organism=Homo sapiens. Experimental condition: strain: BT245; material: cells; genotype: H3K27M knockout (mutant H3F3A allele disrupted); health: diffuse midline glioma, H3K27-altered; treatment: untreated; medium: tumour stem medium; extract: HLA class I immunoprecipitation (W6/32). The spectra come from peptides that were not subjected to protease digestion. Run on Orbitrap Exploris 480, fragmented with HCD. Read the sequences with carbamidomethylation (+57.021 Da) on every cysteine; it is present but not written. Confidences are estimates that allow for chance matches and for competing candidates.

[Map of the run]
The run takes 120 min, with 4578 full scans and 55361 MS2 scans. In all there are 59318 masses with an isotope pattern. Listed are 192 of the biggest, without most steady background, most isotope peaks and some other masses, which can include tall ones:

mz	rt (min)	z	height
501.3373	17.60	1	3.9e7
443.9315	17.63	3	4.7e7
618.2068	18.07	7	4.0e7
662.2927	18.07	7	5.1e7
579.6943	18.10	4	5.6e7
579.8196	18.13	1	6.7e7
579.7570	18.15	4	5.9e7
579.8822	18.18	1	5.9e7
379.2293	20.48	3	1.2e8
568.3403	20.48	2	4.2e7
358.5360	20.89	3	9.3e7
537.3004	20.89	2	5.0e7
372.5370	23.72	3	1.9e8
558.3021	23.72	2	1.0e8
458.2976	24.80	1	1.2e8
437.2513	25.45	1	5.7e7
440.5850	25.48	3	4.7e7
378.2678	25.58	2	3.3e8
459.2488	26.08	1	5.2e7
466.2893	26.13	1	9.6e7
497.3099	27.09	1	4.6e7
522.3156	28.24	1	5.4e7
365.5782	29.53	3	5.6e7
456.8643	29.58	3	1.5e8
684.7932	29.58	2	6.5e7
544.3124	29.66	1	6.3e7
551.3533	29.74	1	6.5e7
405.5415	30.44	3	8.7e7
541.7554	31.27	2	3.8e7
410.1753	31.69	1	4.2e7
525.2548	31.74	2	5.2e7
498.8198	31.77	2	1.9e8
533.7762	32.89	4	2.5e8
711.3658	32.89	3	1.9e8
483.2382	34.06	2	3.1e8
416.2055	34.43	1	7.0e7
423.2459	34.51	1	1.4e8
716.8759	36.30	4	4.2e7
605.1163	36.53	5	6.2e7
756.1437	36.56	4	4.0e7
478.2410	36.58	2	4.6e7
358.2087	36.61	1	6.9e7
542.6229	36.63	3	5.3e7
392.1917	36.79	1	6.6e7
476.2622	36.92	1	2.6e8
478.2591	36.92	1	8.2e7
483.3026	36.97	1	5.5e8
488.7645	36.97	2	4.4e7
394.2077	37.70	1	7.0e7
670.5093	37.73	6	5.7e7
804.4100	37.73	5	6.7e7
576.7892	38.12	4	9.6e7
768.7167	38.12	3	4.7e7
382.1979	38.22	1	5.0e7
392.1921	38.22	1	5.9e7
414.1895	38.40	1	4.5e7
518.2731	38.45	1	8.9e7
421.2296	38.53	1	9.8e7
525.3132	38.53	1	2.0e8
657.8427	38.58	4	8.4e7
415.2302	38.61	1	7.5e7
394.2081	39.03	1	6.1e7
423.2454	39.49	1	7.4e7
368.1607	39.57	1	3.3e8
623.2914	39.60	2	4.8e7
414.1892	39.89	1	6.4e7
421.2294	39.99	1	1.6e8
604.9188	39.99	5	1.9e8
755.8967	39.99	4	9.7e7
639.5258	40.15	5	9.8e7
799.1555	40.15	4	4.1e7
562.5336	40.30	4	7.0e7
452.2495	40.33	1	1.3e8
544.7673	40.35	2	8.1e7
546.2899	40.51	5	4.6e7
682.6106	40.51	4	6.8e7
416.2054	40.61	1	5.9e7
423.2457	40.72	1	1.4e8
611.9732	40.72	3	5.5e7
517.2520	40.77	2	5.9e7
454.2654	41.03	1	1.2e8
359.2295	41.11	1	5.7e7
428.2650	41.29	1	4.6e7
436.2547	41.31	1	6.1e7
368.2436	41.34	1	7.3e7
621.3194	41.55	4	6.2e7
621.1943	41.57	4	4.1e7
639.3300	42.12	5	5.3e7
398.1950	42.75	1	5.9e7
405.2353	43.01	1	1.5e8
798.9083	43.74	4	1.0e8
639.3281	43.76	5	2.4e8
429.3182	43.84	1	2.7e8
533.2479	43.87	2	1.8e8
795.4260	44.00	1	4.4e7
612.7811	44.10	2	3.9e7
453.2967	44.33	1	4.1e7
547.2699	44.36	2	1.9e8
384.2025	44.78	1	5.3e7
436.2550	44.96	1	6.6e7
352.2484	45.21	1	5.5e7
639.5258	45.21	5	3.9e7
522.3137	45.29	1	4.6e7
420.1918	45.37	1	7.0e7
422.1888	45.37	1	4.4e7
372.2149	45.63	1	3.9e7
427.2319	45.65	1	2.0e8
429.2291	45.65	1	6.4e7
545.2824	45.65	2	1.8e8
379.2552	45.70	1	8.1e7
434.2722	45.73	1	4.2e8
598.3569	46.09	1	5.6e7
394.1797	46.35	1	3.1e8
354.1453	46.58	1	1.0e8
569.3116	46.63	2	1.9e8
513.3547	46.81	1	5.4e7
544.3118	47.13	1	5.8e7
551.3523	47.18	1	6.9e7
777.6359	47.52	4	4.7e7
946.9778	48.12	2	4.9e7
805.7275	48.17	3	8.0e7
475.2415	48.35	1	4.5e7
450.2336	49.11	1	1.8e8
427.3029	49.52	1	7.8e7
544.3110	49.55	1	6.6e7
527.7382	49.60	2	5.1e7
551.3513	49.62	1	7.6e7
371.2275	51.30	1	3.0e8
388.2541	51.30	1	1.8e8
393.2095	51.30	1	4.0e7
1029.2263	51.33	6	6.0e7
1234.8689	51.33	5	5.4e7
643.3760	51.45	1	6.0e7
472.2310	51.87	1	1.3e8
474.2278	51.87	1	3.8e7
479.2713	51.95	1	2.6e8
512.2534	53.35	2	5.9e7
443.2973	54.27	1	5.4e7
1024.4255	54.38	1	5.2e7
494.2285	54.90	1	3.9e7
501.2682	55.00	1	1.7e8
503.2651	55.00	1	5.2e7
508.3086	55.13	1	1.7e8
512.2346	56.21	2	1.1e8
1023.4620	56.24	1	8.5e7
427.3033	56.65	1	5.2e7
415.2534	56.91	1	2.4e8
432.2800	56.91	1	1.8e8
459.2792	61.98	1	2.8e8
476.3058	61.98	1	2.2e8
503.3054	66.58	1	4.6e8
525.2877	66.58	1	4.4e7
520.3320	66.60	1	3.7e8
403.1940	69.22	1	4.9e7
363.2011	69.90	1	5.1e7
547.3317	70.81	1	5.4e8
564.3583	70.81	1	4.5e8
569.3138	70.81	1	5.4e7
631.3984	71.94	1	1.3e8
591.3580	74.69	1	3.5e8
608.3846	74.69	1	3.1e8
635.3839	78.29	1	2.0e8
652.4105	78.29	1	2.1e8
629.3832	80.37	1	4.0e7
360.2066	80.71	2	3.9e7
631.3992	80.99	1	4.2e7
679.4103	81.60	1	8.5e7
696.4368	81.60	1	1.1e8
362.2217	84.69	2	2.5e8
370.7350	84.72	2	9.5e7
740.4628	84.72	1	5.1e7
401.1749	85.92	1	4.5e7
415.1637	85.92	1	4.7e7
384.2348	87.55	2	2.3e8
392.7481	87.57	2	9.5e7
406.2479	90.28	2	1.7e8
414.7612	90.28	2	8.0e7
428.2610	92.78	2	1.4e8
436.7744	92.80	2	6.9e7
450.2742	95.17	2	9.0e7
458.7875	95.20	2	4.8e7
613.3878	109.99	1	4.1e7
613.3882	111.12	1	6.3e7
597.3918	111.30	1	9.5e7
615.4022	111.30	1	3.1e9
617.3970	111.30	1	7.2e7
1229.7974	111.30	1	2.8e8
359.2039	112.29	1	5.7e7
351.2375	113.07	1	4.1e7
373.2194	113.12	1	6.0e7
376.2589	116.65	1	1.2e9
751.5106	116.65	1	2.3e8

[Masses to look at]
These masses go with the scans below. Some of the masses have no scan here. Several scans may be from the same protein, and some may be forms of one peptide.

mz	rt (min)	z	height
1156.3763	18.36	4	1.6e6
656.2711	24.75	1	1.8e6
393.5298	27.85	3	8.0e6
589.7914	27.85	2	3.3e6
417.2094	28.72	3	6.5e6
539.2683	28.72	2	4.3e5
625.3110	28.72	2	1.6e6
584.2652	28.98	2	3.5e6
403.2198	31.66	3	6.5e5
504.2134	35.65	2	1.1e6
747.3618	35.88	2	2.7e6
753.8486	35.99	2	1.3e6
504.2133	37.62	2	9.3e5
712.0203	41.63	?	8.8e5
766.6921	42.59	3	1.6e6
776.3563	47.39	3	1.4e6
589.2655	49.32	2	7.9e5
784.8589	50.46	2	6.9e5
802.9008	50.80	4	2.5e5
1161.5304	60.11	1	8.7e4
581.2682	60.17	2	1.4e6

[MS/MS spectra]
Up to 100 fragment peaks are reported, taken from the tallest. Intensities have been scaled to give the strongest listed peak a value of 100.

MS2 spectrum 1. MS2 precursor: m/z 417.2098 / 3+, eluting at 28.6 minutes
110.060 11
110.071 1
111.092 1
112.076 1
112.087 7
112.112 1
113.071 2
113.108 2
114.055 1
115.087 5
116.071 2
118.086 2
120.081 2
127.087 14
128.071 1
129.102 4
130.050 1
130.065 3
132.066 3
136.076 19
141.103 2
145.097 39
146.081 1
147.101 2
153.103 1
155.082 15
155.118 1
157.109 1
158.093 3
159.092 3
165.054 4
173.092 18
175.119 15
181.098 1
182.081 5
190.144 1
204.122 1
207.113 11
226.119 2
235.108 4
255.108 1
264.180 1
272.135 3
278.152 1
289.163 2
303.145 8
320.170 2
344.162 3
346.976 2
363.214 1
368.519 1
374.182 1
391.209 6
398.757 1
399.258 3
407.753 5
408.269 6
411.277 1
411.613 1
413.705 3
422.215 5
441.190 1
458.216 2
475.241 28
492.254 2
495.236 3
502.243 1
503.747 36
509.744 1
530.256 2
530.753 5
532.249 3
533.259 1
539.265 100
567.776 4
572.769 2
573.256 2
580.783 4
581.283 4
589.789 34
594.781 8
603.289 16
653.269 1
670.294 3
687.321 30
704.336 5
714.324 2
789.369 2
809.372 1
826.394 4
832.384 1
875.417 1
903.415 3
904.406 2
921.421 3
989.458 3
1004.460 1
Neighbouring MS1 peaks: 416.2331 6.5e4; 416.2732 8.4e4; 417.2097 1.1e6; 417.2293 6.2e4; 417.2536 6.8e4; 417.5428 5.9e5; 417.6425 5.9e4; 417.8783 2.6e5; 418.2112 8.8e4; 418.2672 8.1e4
Interpretation: ATAYRPDWNR (0.99)
From: Selenoprotein M (SELENOM, Q8WWX9)
Ion assignments: 175.119 is y1+ +R, 289.163 is y2+ +N, 475.241 is y3+ +W, 687.321 is y5+ +PD, 344.162 is y5++, 422.215 is y6++ +R, 503.747 is y7++ +Y, 539.265 is y8++ +A, 589.789 is y9++ +T, 173.092 is b2+ +AT, 157.109 is y1-H2O+, 158.093 is y1-NH3+, 272.135 is y2-NH3+, 458.216 is y3-NH3+, 670.294 is y5-NH3+, 826.394 is y6-NH3+, 413.705 is y6-NH3++, 989.458 is y7-NH3+, 495.236 is y7-NH3++, 530.256 is y8-H2O++, 530.753 is y8-NH3++, 580.783 is y9-H2O++, 155.082 is b2-H2O+, 226.119 is b3-H2O+, 145.097 is a2+, 207.113 is int(AY-CO), 235.108 is int(AY), 320.170 is int(YR), 391.209 is int(AYR), 492.254 is int(TAYR), 532.249 is int(YRPD), 112.087 is immonium R-NH3, 136.076 is immonium Y, 159.092 is immonium W, 581.283 is y9-H2O++ iso1

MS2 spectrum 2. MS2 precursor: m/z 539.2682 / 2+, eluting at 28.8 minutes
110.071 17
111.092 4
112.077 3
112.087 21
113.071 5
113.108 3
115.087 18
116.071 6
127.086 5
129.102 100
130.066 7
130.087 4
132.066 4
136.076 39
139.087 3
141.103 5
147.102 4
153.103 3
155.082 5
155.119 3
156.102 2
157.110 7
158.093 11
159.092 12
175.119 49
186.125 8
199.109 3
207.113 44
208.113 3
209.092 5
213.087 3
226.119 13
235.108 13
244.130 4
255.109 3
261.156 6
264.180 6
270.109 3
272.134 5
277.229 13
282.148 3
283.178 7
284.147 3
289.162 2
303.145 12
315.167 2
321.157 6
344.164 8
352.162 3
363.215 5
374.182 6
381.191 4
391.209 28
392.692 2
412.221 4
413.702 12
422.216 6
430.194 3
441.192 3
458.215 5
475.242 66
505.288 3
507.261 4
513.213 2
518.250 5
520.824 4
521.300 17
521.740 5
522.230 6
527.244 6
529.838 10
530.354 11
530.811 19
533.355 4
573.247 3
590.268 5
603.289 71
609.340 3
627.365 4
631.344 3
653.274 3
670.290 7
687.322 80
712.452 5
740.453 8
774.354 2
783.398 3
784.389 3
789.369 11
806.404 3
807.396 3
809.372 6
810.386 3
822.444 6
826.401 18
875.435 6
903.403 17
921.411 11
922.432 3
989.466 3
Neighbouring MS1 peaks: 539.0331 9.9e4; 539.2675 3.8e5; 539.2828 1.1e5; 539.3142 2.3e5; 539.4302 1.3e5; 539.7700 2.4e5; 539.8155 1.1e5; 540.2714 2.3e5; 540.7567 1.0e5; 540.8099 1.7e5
Relative to scan 1, the neutral mass is about 172.09 Da lighter. Recurring here: that scan's y1+, y2+, y3+, y5+, y5++ and y6++.
Interpretation: AYRPDWNR (0.99)
From: Selenoprotein M (SELENOM, Q8WWX9)
Ion assignments: 175.119 is y1+ +R, 289.162 is y2+ +N, 475.242 is y3+ +W, 590.268 is y4+ +D, 687.322 is y5+ +P, 344.164 is y5++, 422.216 is y6++ +R, 235.108 is b2+ +AY, 391.209 is b3+ +R, 603.289 is b5+ +PD, 789.369 is b6+ +W, 903.403 is b7+ +N, 157.110 is y1-H2O+, 158.093 is y1-NH3+, 272.134 is y2-NH3+, 458.215 is y3-NH3+, 573.247 is y4-NH3+, 670.290 is y5-NH3+, 826.401 is y6-NH3+, 413.702 is y6-NH3++, 989.466 is y7-NH3+, 374.182 is b3-NH3+, 207.113 is a2+, 363.215 is a3+, 213.087 is int(PD), 513.213 is int(PDWN), 112.087 is immonium R-NH3, 136.076 is immonium Y, 159.092 is immonium W

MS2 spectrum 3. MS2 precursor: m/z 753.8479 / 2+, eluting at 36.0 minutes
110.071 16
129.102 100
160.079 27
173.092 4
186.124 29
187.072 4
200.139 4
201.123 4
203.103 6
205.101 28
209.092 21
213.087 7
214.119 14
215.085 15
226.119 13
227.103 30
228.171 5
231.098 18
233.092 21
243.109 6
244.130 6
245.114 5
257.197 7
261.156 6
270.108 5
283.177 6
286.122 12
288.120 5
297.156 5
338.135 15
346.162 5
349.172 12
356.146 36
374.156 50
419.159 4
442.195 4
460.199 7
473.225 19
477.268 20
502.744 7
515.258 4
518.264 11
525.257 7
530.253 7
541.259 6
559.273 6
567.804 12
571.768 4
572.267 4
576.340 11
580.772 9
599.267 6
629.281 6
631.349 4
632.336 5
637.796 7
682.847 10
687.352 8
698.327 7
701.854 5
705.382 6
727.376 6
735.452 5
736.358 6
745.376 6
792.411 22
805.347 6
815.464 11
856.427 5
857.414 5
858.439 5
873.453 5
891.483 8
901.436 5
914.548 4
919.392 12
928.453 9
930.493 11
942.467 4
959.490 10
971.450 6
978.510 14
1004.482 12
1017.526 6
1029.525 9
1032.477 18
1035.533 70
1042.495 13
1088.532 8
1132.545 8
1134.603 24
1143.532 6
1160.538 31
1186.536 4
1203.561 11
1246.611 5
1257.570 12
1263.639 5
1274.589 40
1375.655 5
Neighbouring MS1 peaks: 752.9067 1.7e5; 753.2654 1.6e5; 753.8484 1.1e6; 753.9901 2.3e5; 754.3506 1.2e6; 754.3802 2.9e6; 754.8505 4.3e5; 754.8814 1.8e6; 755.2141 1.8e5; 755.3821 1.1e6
Interpretation: MTADETRNLQNVD (0.99)
From: CD44 antigen (CD44, P16070)
Ion assignments: 858.439 is y7+, 959.490 is y8+ +T, 1088.532 is y9+ +E, 1203.561 is y10+ +D, 1375.655 is y12+ +TA, 233.092 is b2+ +MT, 419.159 is b4+ +AD, 805.347 is b7+ +ETR, 919.392 is b8+ +N, 460.199 is b8++, 1032.477 is b9+ +L, 1160.538 is b10+ +Q, 580.772 is b10++, 1274.589 is b11+ +N, 637.796 is b11++, 942.467 is y8-NH3+, 1186.536 is y10-NH3+, 215.085 is b2-H2O+, 286.122 is b3-H2O+, 571.768 is b10-H2O++, 629.281 is b11-NH3++, 205.101 is a2+, 1004.482 is a9+, 1132.545 is a10+, 270.108 is int(TAD-H2O), 288.120 is int(TAD), 572.267 is b10-H2O++ iso1

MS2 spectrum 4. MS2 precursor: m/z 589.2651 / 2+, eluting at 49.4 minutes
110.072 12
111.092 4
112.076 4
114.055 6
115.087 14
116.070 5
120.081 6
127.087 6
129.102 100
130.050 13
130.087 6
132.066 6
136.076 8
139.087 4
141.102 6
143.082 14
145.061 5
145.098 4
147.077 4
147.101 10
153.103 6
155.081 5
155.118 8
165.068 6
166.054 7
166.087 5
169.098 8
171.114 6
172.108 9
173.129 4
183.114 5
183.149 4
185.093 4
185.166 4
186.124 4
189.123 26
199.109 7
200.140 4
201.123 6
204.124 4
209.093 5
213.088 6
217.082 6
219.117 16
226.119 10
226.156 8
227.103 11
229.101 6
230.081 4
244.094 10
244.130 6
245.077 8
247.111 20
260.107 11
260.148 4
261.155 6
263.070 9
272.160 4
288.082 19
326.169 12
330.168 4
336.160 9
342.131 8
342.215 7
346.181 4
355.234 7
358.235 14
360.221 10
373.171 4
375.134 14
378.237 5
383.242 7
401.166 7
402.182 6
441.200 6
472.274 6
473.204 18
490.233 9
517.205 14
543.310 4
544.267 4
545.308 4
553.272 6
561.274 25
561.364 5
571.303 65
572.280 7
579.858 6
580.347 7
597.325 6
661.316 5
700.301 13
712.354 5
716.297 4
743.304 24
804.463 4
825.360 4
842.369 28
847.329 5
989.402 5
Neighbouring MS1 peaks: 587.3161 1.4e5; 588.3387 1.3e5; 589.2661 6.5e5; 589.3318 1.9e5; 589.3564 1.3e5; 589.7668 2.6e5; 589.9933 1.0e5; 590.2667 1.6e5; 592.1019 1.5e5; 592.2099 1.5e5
Interpretation: AAMQDPEVM[+15.9949]VA (0.99)
From: Hsc70-interacting protein (ST13, P50502) (or a close relative)
Ion assignments: 189.123 is y2+ +VA, 336.160 is y3+ +M[+15.9949], 661.316 is y6+ +PEV, 143.082 is b2+ +AA, 402.182 is b4+ +MQ, 517.205 is b5+ +D, 743.304 is b7+ +PE, 842.369 is b8+ +V, 989.402 is b9+ +M[+15.9949], 171.114 is y2-H2O+, 272.160 is y3-CH4SO+, 597.325 is y6-CH4SO+, 712.354 is y7-CH4SO+, 115.087 is a2+

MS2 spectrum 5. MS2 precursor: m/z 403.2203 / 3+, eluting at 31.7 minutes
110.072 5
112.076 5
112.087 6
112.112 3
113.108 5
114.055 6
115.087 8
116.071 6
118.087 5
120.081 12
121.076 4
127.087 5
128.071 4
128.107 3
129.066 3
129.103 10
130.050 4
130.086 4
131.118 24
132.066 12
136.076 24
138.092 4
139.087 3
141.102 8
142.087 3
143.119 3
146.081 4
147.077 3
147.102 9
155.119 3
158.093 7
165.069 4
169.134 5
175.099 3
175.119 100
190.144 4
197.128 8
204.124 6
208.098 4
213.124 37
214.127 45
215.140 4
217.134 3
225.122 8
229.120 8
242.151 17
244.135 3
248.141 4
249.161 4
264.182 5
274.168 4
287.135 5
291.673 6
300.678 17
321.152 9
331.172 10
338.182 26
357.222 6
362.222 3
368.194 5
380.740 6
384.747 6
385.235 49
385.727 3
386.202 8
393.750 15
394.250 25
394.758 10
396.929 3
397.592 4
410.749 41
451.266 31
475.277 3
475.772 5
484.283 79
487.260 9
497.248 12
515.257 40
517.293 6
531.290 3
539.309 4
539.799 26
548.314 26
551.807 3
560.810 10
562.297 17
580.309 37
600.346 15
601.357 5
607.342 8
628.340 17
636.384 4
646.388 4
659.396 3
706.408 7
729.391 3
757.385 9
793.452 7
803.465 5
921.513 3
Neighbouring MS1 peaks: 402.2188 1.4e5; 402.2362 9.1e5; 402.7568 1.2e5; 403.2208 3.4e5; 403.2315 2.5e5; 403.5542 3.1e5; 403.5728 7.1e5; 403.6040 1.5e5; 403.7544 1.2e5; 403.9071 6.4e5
Interpretation: SSRPSIEIYR (0.99)
From: Zinc finger CCCH domain-containing protein 14 (ZC3H14, Q6PJT7)
Ion assignments: 175.119 is y1+ +R, 338.182 is y2+ +Y, 451.266 is y3+ +I, 580.309 is y4+ +E, 517.293 is y8++, 560.810 is y9++ +S, 331.172 is b3+ +SSR, 515.257 is b5+ +PS, 628.340 is b6+ +I, 757.385 is b7+ +E, 158.093 is y1-NH3+, 321.152 is y2-NH3+, 562.297 is y4-H2O+, 551.807 is y9-H2O++, 497.248 is b5-H2O+, 147.077 is a2+, 487.260 is a5+, 600.346 is a6+, 729.391 is a7+, 112.087 is immonium R-NH3, 136.076 is immonium Y

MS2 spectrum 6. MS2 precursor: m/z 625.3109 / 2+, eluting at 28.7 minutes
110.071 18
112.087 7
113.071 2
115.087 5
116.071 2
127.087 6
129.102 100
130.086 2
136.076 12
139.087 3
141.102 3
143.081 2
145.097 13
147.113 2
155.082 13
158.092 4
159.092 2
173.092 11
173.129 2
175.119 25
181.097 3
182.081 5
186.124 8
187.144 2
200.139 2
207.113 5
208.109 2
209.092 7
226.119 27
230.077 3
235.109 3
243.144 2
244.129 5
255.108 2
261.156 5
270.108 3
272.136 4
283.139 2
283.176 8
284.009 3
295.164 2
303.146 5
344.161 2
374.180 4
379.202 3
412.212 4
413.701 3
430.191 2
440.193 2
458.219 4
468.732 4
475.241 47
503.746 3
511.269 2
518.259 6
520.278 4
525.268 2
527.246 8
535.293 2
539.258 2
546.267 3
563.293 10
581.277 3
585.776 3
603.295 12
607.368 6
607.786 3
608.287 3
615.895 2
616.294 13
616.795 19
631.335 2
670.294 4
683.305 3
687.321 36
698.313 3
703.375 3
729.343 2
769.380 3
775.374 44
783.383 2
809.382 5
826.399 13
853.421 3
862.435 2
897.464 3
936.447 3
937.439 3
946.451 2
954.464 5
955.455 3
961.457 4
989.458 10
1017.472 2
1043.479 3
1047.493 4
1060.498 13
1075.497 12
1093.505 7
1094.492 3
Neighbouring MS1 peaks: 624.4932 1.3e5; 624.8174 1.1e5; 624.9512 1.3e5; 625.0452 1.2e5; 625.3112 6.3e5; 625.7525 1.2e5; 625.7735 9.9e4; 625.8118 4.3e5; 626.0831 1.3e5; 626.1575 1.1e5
Same neutral mass as scan 1, at another charge and at about the same time. Shared peaks include scan 1's b2+, y1+, y3+, y5+, y5++ and y7++.
Interpretation: ATAYRPDWNR (0.99)
From: Selenoprotein M (SELENOM, Q8WWX9)
Ion assignments: 175.119 is y1+ +R, 475.241 is y3+ +WN, 687.321 is y5+ +PD, 344.161 is y5++, 503.746 is y7++ +YR, 173.092 is b2+ +AT, 244.129 is b3+ +A, 563.293 is b5+ +YR, 775.374 is b7+ +PD, 961.457 is b8+ +W, 1075.497 is b9+ +N, 158.092 is y1-NH3+, 272.136 is y2-NH3+, 458.219 is y3-NH3+, 670.294 is y5-NH3+, 826.399 is y6-NH3+, 413.701 is y6-NH3++, 989.458 is y7-NH3+, 1060.498 is y8-NH3+, 581.277 is y9-NH3++, 155.082 is b2-H2O+, 226.119 is b3-H2O+, 546.267 is b5-NH3+, 145.097 is a2+, 616.795 is parent-NH3++, 207.113 is int(AY-CO), 235.109 is int(AY), 112.087 is immonium R-NH3, 136.076 is immonium Y, 159.092 is immonium W

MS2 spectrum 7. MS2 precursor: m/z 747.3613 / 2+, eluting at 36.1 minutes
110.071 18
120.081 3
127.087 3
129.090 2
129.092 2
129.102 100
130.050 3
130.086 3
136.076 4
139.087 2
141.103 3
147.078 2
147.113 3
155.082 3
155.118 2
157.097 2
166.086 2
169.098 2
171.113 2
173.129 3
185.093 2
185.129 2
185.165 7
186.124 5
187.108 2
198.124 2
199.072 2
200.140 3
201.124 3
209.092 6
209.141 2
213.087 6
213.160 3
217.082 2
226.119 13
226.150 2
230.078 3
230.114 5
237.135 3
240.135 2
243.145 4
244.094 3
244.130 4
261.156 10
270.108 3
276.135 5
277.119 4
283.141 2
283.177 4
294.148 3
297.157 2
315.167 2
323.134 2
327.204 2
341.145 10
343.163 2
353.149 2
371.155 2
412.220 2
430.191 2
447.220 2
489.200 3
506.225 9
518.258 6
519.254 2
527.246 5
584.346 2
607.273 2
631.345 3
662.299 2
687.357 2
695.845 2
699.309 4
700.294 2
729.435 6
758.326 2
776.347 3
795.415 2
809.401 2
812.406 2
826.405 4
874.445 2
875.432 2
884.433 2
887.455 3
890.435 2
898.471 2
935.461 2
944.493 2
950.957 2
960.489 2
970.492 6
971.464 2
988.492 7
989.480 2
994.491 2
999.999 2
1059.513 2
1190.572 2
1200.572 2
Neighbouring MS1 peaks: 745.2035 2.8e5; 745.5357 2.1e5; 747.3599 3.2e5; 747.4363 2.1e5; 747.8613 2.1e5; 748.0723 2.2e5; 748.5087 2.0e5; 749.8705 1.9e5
Interpretation: LVNKESSETPDQF (0.90)
From: CD44 antigen (CD44, P16070)
Ion assignments: 166.086 is y1+ +F, 294.148 is y2+ +Q, 506.225 is y4+ +PD, 607.273 is y5+ +T, 213.160 is b2+ +LV, 327.204 is b3+ +N, 584.346 is b5+ +KE, 887.455 is b8+ +SSE, 988.492 is b9+ +T, 1200.572 is b11+ +PD, 276.135 is y2-H2O+, 277.119 is y2-NH3+, 489.200 is y4-NH3+, 970.492 is b9-H2O+, 971.464 is b9-NH3+, 185.165 is a2+, 120.081 is immonium F

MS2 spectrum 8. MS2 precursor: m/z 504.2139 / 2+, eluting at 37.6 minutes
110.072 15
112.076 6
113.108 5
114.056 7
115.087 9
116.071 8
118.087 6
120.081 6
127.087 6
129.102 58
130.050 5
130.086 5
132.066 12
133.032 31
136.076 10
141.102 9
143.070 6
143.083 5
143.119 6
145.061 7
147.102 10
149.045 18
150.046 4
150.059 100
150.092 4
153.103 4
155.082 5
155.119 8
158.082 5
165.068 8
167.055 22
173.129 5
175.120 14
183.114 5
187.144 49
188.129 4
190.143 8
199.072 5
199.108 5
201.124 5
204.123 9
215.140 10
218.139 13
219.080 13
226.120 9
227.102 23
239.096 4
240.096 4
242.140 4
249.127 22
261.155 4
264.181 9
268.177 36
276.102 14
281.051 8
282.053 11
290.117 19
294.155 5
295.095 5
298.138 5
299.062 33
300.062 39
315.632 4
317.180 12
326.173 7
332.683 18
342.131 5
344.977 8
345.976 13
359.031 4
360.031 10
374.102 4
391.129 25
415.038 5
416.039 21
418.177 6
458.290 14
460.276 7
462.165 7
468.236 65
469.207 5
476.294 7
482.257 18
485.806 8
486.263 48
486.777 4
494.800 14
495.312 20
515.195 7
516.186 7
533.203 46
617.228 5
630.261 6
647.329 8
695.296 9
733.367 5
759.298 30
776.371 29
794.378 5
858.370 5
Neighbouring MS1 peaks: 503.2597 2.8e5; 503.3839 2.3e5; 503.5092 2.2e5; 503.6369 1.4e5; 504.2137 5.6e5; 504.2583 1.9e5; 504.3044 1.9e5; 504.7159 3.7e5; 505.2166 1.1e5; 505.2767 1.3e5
Interpretation: AAM[+15.9949]QDPEVM (0.99)
From: Hsc70-interacting protein (ST13, P50502) (or a close relative)
Ion assignments: 150.059 is y1+ +M, 249.127 is y2+ +V, 143.083 is b2+ +AA, 290.117 is b3+ +M[+15.9949], 418.177 is b4+ +Q, 533.203 is b5+ +D, 630.261 is b6+ +P, 759.298 is b7+ +E, 858.370 is b8+ +V, 226.120 is b3-CH4SO+, 469.207 is b5-CH4SO+, 515.195 is b5-H2O+, 695.296 is b7-CH4SO+, 115.087 is a2+

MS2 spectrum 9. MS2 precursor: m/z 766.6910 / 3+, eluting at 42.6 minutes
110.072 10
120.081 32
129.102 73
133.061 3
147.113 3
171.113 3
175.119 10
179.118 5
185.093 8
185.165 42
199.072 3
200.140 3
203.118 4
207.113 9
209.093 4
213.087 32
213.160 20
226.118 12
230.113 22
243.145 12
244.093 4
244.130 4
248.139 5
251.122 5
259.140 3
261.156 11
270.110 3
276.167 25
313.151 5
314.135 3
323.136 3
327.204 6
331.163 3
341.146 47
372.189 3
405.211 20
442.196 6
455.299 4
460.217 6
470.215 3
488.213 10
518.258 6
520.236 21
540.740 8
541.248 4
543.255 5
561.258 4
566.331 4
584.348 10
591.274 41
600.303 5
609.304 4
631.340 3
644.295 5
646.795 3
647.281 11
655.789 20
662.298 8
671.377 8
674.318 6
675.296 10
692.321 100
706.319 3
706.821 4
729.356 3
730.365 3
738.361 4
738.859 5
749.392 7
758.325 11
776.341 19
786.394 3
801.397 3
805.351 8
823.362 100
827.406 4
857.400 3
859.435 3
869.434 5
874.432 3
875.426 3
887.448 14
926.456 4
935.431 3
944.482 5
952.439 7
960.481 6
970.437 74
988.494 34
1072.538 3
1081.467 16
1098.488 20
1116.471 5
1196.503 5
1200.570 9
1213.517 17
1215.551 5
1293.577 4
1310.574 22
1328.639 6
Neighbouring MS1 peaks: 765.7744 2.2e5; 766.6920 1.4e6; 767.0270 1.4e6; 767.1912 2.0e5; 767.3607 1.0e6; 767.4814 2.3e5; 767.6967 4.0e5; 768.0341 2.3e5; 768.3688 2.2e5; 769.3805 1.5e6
Compared with scan 7, the neutral mass is about 804.34 Da heavier. Shared peaks include that scan's b2+, b3+, b5+, b8+, b9+ and b11+. Shifted by that mass: scan 7's y1+ to 970.437 (y8+ here), y2+ to 1098.488 (y9+ here), y4+ to 1310.574 (y11+ here).
Interpretation: LVNKESSETPDQFMTADETR (0.99)
From: CD44 antigen (CD44, P16070)
Ion assignments: 175.119 is y1+ +R, 276.167 is y2+ +T, 405.211 is y3+ +E, 520.236 is y4+ +D, 591.274 is y5+ +A, 692.321 is y6+ +T, 823.362 is y7+ +M, 970.437 is y8+ +F, 1098.488 is y9+ +Q, 1213.517 is y10+ +D, 1310.574 is y11+ +P, 655.789 is y11++, 706.319 is y12++ +T, 213.160 is b2+ +LV, 327.204 is b3+ +N, 455.299 is b4+ +K, 584.348 is b5+ +E, 671.377 is b6+ +S, 887.448 is b8+ +SE, 988.494 is b9+ +T, 1200.570 is b11+ +PD, 1328.639 is b12+ +Q, 738.361 is b13++ +F, 259.140 is y2-NH3+, 674.318 is y6-H2O+, 675.296 is y6-NH3+, 805.351 is y7-H2O+, 1081.467 is y9-NH3+, 540.740 is y9-H2O++, 1196.503 is y10-NH3+, 647.281 is y11-NH3++, 566.331 is b5-H2O+, 869.434 is b8-H2O+, 729.356 is b13-H2O++, 185.165 is a2+, 185.093 is int(PD-CO), 213.087 is int(PD), 243.145 is int(NK), 244.093 is int(DQ), 314.135 is int(TPD), 341.146 is int(PDQ), 372.189 is int(NKE), 442.196 is int(TPDQ), 488.213 is int(PDQF), 120.081 is immonium F, 706.821 is y12++ iso1, 738.859 is b13++ iso1

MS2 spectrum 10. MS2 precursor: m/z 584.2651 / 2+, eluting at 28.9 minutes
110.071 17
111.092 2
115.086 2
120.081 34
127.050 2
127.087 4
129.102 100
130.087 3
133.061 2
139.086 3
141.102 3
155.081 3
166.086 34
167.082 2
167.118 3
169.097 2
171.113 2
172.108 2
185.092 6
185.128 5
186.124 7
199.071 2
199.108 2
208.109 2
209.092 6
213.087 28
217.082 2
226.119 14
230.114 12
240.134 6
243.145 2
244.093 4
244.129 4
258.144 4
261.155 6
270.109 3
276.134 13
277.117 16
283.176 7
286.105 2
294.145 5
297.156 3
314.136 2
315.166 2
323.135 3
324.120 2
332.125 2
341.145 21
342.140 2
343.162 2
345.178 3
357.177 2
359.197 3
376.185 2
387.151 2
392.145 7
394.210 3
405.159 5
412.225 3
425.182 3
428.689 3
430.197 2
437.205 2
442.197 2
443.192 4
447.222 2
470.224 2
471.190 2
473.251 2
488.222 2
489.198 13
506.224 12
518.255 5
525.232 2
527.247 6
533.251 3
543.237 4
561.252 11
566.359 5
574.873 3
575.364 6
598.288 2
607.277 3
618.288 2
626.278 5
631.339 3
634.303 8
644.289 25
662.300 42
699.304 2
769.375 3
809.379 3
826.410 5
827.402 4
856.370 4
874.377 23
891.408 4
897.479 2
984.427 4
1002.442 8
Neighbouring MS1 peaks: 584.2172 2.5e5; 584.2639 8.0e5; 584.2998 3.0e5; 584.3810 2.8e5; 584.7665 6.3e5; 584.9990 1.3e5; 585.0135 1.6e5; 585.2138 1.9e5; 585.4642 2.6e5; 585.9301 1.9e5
Relative to scan 7, this peptide measures about 326.19 Da lighter. Recurring here: that scan's y1+, y2+, y4+ and y5+. Moved by the same mass: that scan's b8+ to 561.252 (b5+ here), b9+ to 662.300 (b6+ here), b11+ to 874.377 (b8+ here).
Interpretation: KESSETPDQF (0.99)
From: CD44 antigen (CD44, P16070)
Ion assignments: 166.086 is y1+ +F, 294.145 is y2+ +Q, 506.224 is y4+ +PD, 607.277 is y5+ +T, 258.144 is b2+ +KE, 345.178 is b3+ +S, 561.252 is b5+ +SE, 662.300 is b6+ +T, 874.377 is b8+ +PD, 1002.442 is b9+ +Q, 276.134 is y2-H2O+, 277.117 is y2-NH3+, 392.145 is y3-NH3+, 489.198 is y4-NH3+, 240.134 is b2-H2O+, 543.237 is b5-H2O+, 644.289 is b6-H2O+, 323.135 is b6-NH3++, 856.370 is b8-H2O+, 428.689 is b8-H2O++, 984.427 is b9-H2O+, 634.303 is a6+, 314.136 is int(TPD), 341.145 is int(PDQ), 405.159 is int(SSET), 442.197 is int(TPDQ), 120.081 is immonium F

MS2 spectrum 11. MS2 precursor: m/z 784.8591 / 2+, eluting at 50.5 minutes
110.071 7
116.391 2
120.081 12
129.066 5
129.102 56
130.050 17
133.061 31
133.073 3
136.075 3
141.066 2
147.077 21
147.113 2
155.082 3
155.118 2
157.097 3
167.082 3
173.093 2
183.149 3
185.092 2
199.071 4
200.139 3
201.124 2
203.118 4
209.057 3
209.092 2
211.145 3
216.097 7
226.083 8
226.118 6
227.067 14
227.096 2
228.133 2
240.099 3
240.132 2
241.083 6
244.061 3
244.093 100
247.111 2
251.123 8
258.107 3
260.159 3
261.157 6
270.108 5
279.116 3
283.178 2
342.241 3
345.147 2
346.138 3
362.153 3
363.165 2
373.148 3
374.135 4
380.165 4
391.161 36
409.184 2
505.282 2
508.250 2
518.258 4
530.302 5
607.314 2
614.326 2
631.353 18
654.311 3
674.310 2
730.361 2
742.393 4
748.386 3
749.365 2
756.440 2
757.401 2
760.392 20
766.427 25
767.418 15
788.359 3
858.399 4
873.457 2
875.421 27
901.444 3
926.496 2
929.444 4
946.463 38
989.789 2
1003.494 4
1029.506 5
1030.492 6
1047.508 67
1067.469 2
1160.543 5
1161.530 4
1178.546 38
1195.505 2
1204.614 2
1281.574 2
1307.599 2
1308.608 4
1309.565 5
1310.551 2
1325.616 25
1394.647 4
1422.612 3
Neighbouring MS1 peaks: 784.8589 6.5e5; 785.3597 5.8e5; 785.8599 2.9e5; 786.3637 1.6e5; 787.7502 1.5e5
Interpretation: DQFMTADETRNLQ (0.99)
From: CD44 antigen (CD44, P16070)
Ion assignments: 147.077 is y1+ +Q, 260.159 is y2+ +L, 530.302 is y4+ +RN, 631.353 is y5+ +T, 760.392 is y6+ +E, 875.421 is y7+ +D, 946.463 is y8+ +A, 1047.508 is y9+ +T, 1178.546 is y10+ +M, 1325.616 is y11+ +F, 244.093 is b2+ +DQ, 391.161 is b3+ +F, 1195.505 is b10+, 129.066 is y1-H2O+, 130.050 is y1-NH3+, 614.326 is y5-NH3+, 858.399 is y7-NH3+, 1160.543 is y10-H2O+, 1161.530 is y10-NH3+, 1307.599 is y11-H2O+, 654.311 is y11-H2O++, 226.083 is b2-H2O+, 227.067 is b2-NH3+, 373.148 is b3-H2O+, 374.135 is b3-NH3+, 216.097 is a2+, 363.165 is a3+, 155.082 is int(TA-H2O), 173.093 is int(TA), 200.139 is int(NL-CO), 228.133 is int(NL), 251.123 is int(FM-CO), 279.116 is int(FM), 362.153 is int(FMT-H2O), 380.165 is int(FMT), 120.081 is immonium F

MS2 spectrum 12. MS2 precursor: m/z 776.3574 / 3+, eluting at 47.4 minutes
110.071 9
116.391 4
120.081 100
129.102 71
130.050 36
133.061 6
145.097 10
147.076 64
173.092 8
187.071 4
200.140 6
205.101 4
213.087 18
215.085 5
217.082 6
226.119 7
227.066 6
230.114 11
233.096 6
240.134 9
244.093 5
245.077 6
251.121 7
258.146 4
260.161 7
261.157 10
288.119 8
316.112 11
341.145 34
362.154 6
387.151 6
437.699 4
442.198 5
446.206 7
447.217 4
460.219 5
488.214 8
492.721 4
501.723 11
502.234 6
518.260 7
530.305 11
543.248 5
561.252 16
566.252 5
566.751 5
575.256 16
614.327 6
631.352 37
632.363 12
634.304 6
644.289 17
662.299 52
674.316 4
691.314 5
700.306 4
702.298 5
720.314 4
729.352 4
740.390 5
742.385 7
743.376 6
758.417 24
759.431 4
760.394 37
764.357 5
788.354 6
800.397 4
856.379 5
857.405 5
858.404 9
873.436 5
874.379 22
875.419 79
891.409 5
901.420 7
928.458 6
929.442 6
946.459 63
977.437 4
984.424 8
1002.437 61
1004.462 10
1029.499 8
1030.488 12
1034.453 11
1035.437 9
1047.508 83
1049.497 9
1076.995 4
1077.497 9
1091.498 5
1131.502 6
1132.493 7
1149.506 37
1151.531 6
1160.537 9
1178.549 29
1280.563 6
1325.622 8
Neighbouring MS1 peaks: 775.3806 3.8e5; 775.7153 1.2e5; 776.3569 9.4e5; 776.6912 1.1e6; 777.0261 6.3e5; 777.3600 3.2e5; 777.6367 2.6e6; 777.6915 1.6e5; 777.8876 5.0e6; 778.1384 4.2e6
Relative to scan 11, the neutral mass is about 758.35 Da heavier. Recurring here: scan 11's y4+, y5+, y6+, y7+, y8+, y9+, y10+ and y11+. Moved by the same mass: scan 11's b2+ to 1002.437 (b9+ here), b3+ to 1149.506 (b10+ here).
Interpretation: KESSETPDQFMTADETRNLQ (0.99)
From: CD44 antigen (CD44, P16070)
Ion assignments: 147.076 is y1+ +Q, 260.161 is y2+ +L, 530.305 is y4+ +RN, 631.352 is y5+ +T, 760.394 is y6+ +E, 875.419 is y7+ +D, 946.459 is y8+ +A, 1047.508 is y9+ +T, 1178.549 is y10+ +M, 1325.622 is y11+ +F, 258.146 is b2+ +KE, 173.092 is b3++ +S, 561.252 is b5+ +SE, 662.299 is b6+ +T, 874.379 is b8+ +PD, 1002.437 is b9+ +Q, 501.723 is b9++, 1149.506 is b10+ +F, 575.256 is b10++, 977.437 is b17++, 1034.453 is b18++ +N, 130.050 is y1-NH3+, 614.327 is y5-NH3+, 742.385 is y6-H2O+, 857.405 is y7-H2O+, 858.404 is y7-NH3+, 1029.499 is y9-H2O+, 1030.488 is y9-NH3+, 1160.537 is y10-H2O+, 240.134 is b2-H2O+, 644.289 is b6-H2O+, 984.424 is b9-H2O+, 492.721 is b9-H2O++, 1131.502 is b10-H2O+, 566.252 is b10-H2O++, 634.304 is a6+, 187.071 is int(AD), 205.101 is int(MT-CO), 213.087 is int(PD), 215.085 is int(MT-H2O), 217.082 is int(ES), 227.066 is int(DE-H2O), 233.096 is int(MT), 244.093 is int(DQ), 245.077 is int(DE), 288.119 is int(TAD), 316.112 is int(ADE), 341.145 is int(PDQ), 488.214 is int(PDQF), 120.081 is immonium F, 566.751 is b10-H2O++ iso1

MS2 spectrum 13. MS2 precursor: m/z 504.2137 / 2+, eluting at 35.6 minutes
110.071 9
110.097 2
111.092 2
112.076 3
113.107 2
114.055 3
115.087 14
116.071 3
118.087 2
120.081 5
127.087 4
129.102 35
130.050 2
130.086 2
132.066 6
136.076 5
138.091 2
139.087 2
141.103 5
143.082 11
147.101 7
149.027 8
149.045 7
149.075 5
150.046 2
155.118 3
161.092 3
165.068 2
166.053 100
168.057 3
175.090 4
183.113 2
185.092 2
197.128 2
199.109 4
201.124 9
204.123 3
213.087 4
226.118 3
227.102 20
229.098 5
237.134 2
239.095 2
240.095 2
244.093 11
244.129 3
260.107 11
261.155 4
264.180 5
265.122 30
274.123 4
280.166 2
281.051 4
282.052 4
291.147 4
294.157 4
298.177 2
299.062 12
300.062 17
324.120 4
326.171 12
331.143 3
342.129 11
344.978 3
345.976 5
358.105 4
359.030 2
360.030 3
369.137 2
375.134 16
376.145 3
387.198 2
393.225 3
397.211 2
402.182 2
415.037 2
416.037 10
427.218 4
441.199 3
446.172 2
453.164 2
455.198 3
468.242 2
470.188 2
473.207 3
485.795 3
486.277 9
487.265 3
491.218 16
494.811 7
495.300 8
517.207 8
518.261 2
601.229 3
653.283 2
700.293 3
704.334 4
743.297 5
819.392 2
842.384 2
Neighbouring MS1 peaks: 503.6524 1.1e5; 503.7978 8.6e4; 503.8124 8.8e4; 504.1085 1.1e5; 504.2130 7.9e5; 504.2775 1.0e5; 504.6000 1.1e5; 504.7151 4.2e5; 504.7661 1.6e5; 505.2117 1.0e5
Against scan 4, the neutral mass is about 170.10 Da lighter. The peaks in common include that scan's b2+, b4+ and b5+. Moved by the same mass: that scan's y3+ to 166.053 (y1+ here), y6+ to 491.218 (y4+ here).
Interpretation: AAMQDPEVM[+15.9949] (0.99)
From: Hsc70-interacting protein (ST13, P50502) (or a close relative)
Ion assignments: 166.053 is y1+ +M[+15.9949], 265.122 is y2+ +V, 491.218 is y4+ +PE, 143.082 is b2+ +AA, 274.123 is b3+ +M, 402.182 is b4+ +Q, 517.207 is b5+ +D, 201.124 is y2-CH4SO+, 427.218 is y4-CH4SO+, 473.207 is y4-H2O+, 115.087 is a2+, 324.120 is int(DPE-H2O), 326.171 is int(PEV), 331.143 is int(AMQ), 342.129 is int(DPE), 375.134 is int(MQD), 441.199 is int(DPEV), 446.172 is int(AMQD), 470.188 is int(QDPE)

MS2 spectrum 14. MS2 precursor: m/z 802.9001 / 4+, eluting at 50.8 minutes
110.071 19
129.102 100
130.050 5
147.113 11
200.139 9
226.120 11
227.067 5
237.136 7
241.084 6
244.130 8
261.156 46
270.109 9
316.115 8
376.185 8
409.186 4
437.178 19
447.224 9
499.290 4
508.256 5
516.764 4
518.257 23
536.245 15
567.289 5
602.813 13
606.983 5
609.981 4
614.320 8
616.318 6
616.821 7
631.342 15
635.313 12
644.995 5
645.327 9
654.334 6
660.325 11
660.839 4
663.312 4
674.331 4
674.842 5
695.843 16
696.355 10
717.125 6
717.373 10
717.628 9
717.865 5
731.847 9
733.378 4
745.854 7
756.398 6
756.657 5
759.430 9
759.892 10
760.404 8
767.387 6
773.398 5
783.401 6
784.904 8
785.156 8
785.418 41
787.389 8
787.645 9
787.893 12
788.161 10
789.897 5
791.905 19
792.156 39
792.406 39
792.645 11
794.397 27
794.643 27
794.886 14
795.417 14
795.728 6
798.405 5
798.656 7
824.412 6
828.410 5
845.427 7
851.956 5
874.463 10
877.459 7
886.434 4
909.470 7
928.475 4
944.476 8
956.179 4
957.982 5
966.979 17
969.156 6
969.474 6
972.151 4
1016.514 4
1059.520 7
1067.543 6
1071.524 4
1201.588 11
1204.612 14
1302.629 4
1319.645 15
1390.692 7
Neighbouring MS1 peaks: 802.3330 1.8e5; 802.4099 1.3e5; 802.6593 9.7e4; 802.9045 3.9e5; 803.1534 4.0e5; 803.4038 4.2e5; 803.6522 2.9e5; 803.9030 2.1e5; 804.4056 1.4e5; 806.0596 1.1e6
Interpretation: unassigned

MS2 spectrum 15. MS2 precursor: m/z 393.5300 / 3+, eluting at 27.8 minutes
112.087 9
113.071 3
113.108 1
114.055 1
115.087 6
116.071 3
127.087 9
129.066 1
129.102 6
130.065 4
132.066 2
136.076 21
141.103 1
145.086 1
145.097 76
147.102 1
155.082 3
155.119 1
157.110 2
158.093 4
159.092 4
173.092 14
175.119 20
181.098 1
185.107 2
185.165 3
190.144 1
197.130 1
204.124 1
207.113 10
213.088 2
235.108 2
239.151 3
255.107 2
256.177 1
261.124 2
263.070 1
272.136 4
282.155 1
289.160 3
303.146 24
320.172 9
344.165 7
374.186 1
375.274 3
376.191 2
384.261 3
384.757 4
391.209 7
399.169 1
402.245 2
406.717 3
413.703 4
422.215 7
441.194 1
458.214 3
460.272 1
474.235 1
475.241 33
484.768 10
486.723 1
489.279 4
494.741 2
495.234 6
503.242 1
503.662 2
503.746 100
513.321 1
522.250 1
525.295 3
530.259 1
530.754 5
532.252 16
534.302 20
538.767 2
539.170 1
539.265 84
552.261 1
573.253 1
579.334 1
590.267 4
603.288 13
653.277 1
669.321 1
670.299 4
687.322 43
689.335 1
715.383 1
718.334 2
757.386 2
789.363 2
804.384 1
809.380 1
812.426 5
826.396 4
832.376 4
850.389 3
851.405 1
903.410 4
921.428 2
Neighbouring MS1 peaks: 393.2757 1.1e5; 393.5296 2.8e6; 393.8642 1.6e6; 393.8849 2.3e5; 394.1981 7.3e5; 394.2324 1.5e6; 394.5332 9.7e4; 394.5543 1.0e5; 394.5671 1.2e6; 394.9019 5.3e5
Relative to scan 6, the neutral mass is about 71.04 Da lighter. Recurring here: that scan's y1+, y3+, y5+, y5++ and y7++. Shifted by that mass: that scan's b3+ to 173.092 (b2+ here).
Interpretation: TAYRPDWNR (0.99)
From: Selenoprotein M (SELENOM, Q8WWX9)
Ion assignments: 175.119 is y1+ +R, 289.160 is y2+ +N, 145.086 is y2++, 475.241 is y3+ +W, 590.267 is y4+ +D, 687.322 is y5+ +P, 344.165 is y5++, 422.215 is y6++ +R, 503.746 is y7++ +Y, 539.265 is y8++ +A, 173.092 is b2+ +TA, 157.110 is y1-H2O+, 158.093 is y1-NH3+, 272.136 is y2-NH3+, 458.214 is y3-NH3+, 670.299 is y5-NH3+, 826.396 is y6-NH3+, 413.703 is y6-NH3++, 494.741 is y7-H2O++, 495.234 is y7-NH3++, 530.259 is y8-H2O++, 530.754 is y8-NH3++, 155.082 is b2-H2O+, 145.097 is a2+, 207.113 is int(AY-CO), 213.088 is int(PD), 235.108 is int(AY), 320.172 is int(YR), 391.209 is int(AYR), 399.169 is int(PDW), 532.252 is int(YRPD), 112.087 is immonium R-NH3, 136.076 is immonium Y, 159.092 is immonium W

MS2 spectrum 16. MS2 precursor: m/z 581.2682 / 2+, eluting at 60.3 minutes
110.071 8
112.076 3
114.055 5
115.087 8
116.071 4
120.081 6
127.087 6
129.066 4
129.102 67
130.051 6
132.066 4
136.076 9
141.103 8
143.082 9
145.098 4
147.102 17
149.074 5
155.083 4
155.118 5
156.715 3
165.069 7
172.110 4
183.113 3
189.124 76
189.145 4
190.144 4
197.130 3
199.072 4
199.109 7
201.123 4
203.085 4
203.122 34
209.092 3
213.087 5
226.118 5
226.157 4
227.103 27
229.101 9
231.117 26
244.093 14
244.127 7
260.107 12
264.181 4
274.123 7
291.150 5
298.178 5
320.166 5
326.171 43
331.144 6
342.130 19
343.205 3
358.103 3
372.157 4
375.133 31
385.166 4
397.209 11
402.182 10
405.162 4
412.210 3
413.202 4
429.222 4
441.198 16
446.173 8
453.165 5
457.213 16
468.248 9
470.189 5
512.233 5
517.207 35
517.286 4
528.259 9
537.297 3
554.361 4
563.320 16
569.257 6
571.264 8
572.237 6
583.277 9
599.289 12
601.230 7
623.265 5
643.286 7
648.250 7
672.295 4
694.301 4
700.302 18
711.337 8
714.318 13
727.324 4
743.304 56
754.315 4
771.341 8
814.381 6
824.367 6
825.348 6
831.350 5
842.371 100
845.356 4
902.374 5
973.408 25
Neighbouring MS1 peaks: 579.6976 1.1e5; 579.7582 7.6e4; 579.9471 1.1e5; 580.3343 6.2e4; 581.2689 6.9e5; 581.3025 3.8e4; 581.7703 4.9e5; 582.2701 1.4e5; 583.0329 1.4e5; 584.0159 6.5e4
Against scan 4, the neutral mass is about 15.99 Da lighter. The peaks in common include that scan's b2+, b4+, b5+, b7+, b8+ and y2+. Shifted by that mass: that scan's b9+ to 973.408, y3+ to 320.166.
Interpretation: AAMQDPEVMVA (0.99)
From: Hsc70-interacting protein (ST13, P50502) (or a close relative)
Ion assignments: 189.124 is y2+ +VA, 320.166 is y3+ +M, 143.082 is b2+ +AA, 274.123 is b3+ +M, 402.182 is b4+ +Q, 517.207 is b5+ +D, 743.304 is b7+ +PE, 842.371 is b8+ +V, 973.408 is b9+ +M, 824.367 is b8-H2O+, 825.348 is b8-NH3+, 115.087 is a2+, 814.381 is a8+, 326.171 is int(PEV), 331.144 is int(AMQ), 342.130 is int(DPE), 375.133 is int(MQD), 441.198 is int(DPEV), 446.173 is int(AMQD), 457.213 is int(PEVM), 470.189 is int(QDPE)

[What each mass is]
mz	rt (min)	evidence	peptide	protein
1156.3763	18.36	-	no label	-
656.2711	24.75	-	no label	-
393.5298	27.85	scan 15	TAYRPDWNR	SELENOM
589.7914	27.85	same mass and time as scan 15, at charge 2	TAYRPDWNR	SELENOM
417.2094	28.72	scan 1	ATAYRPDWNR	SELENOM
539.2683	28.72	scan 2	AYRPDWNR	SELENOM
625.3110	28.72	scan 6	ATAYRPDWNR	SELENOM
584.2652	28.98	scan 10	KESSETPDQF	CD44
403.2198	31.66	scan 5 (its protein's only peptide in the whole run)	SSRPSIEIYR	ZC3H14 (rests on one peptide)
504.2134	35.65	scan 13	AAMQDPEVM[+15.9949]	ST13 (or a close relative)
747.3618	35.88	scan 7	LVNKESSETPDQF	CD44
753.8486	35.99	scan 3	MTADETRNLQNVD	CD44
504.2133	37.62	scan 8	AAM[+15.9949]QDPEVM	ST13 (or a close relative)
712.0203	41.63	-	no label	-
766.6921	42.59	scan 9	LVNKESSETPDQFMTADETR	CD44
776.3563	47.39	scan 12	KESSETPDQFMTADETRNLQ	CD44
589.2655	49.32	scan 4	AAMQDPEVM[+15.9949]VA	ST13 (or a close relative)
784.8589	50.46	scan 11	DQFMTADETRNLQ	CD44
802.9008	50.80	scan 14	no label	-
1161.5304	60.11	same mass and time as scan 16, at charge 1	AAMQDPEVMVA	ST13 (or a close relative)
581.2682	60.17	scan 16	AAMQDPEVMVA	ST13 (or a close relative)

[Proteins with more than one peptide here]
- Scans 1, 2, 6 and 15: 3 peptides of Selenoprotein M (SELENOM, Q8WWX9). These scans cover residues 24-33 of its 145 residues.
- Scans 3, 7, 9, 10, 11 and 12: 6 peptides of CD44 antigen (CD44, P16070). These scans cover residues 712-737 of its 742 residues.
- Scans 4, 8, 13 and 16: 2 peptides of Hsc70-interacting protein (ST13, P50502). These scans cover residues 324-334 of its 369 residues. Each could also come from a close relative.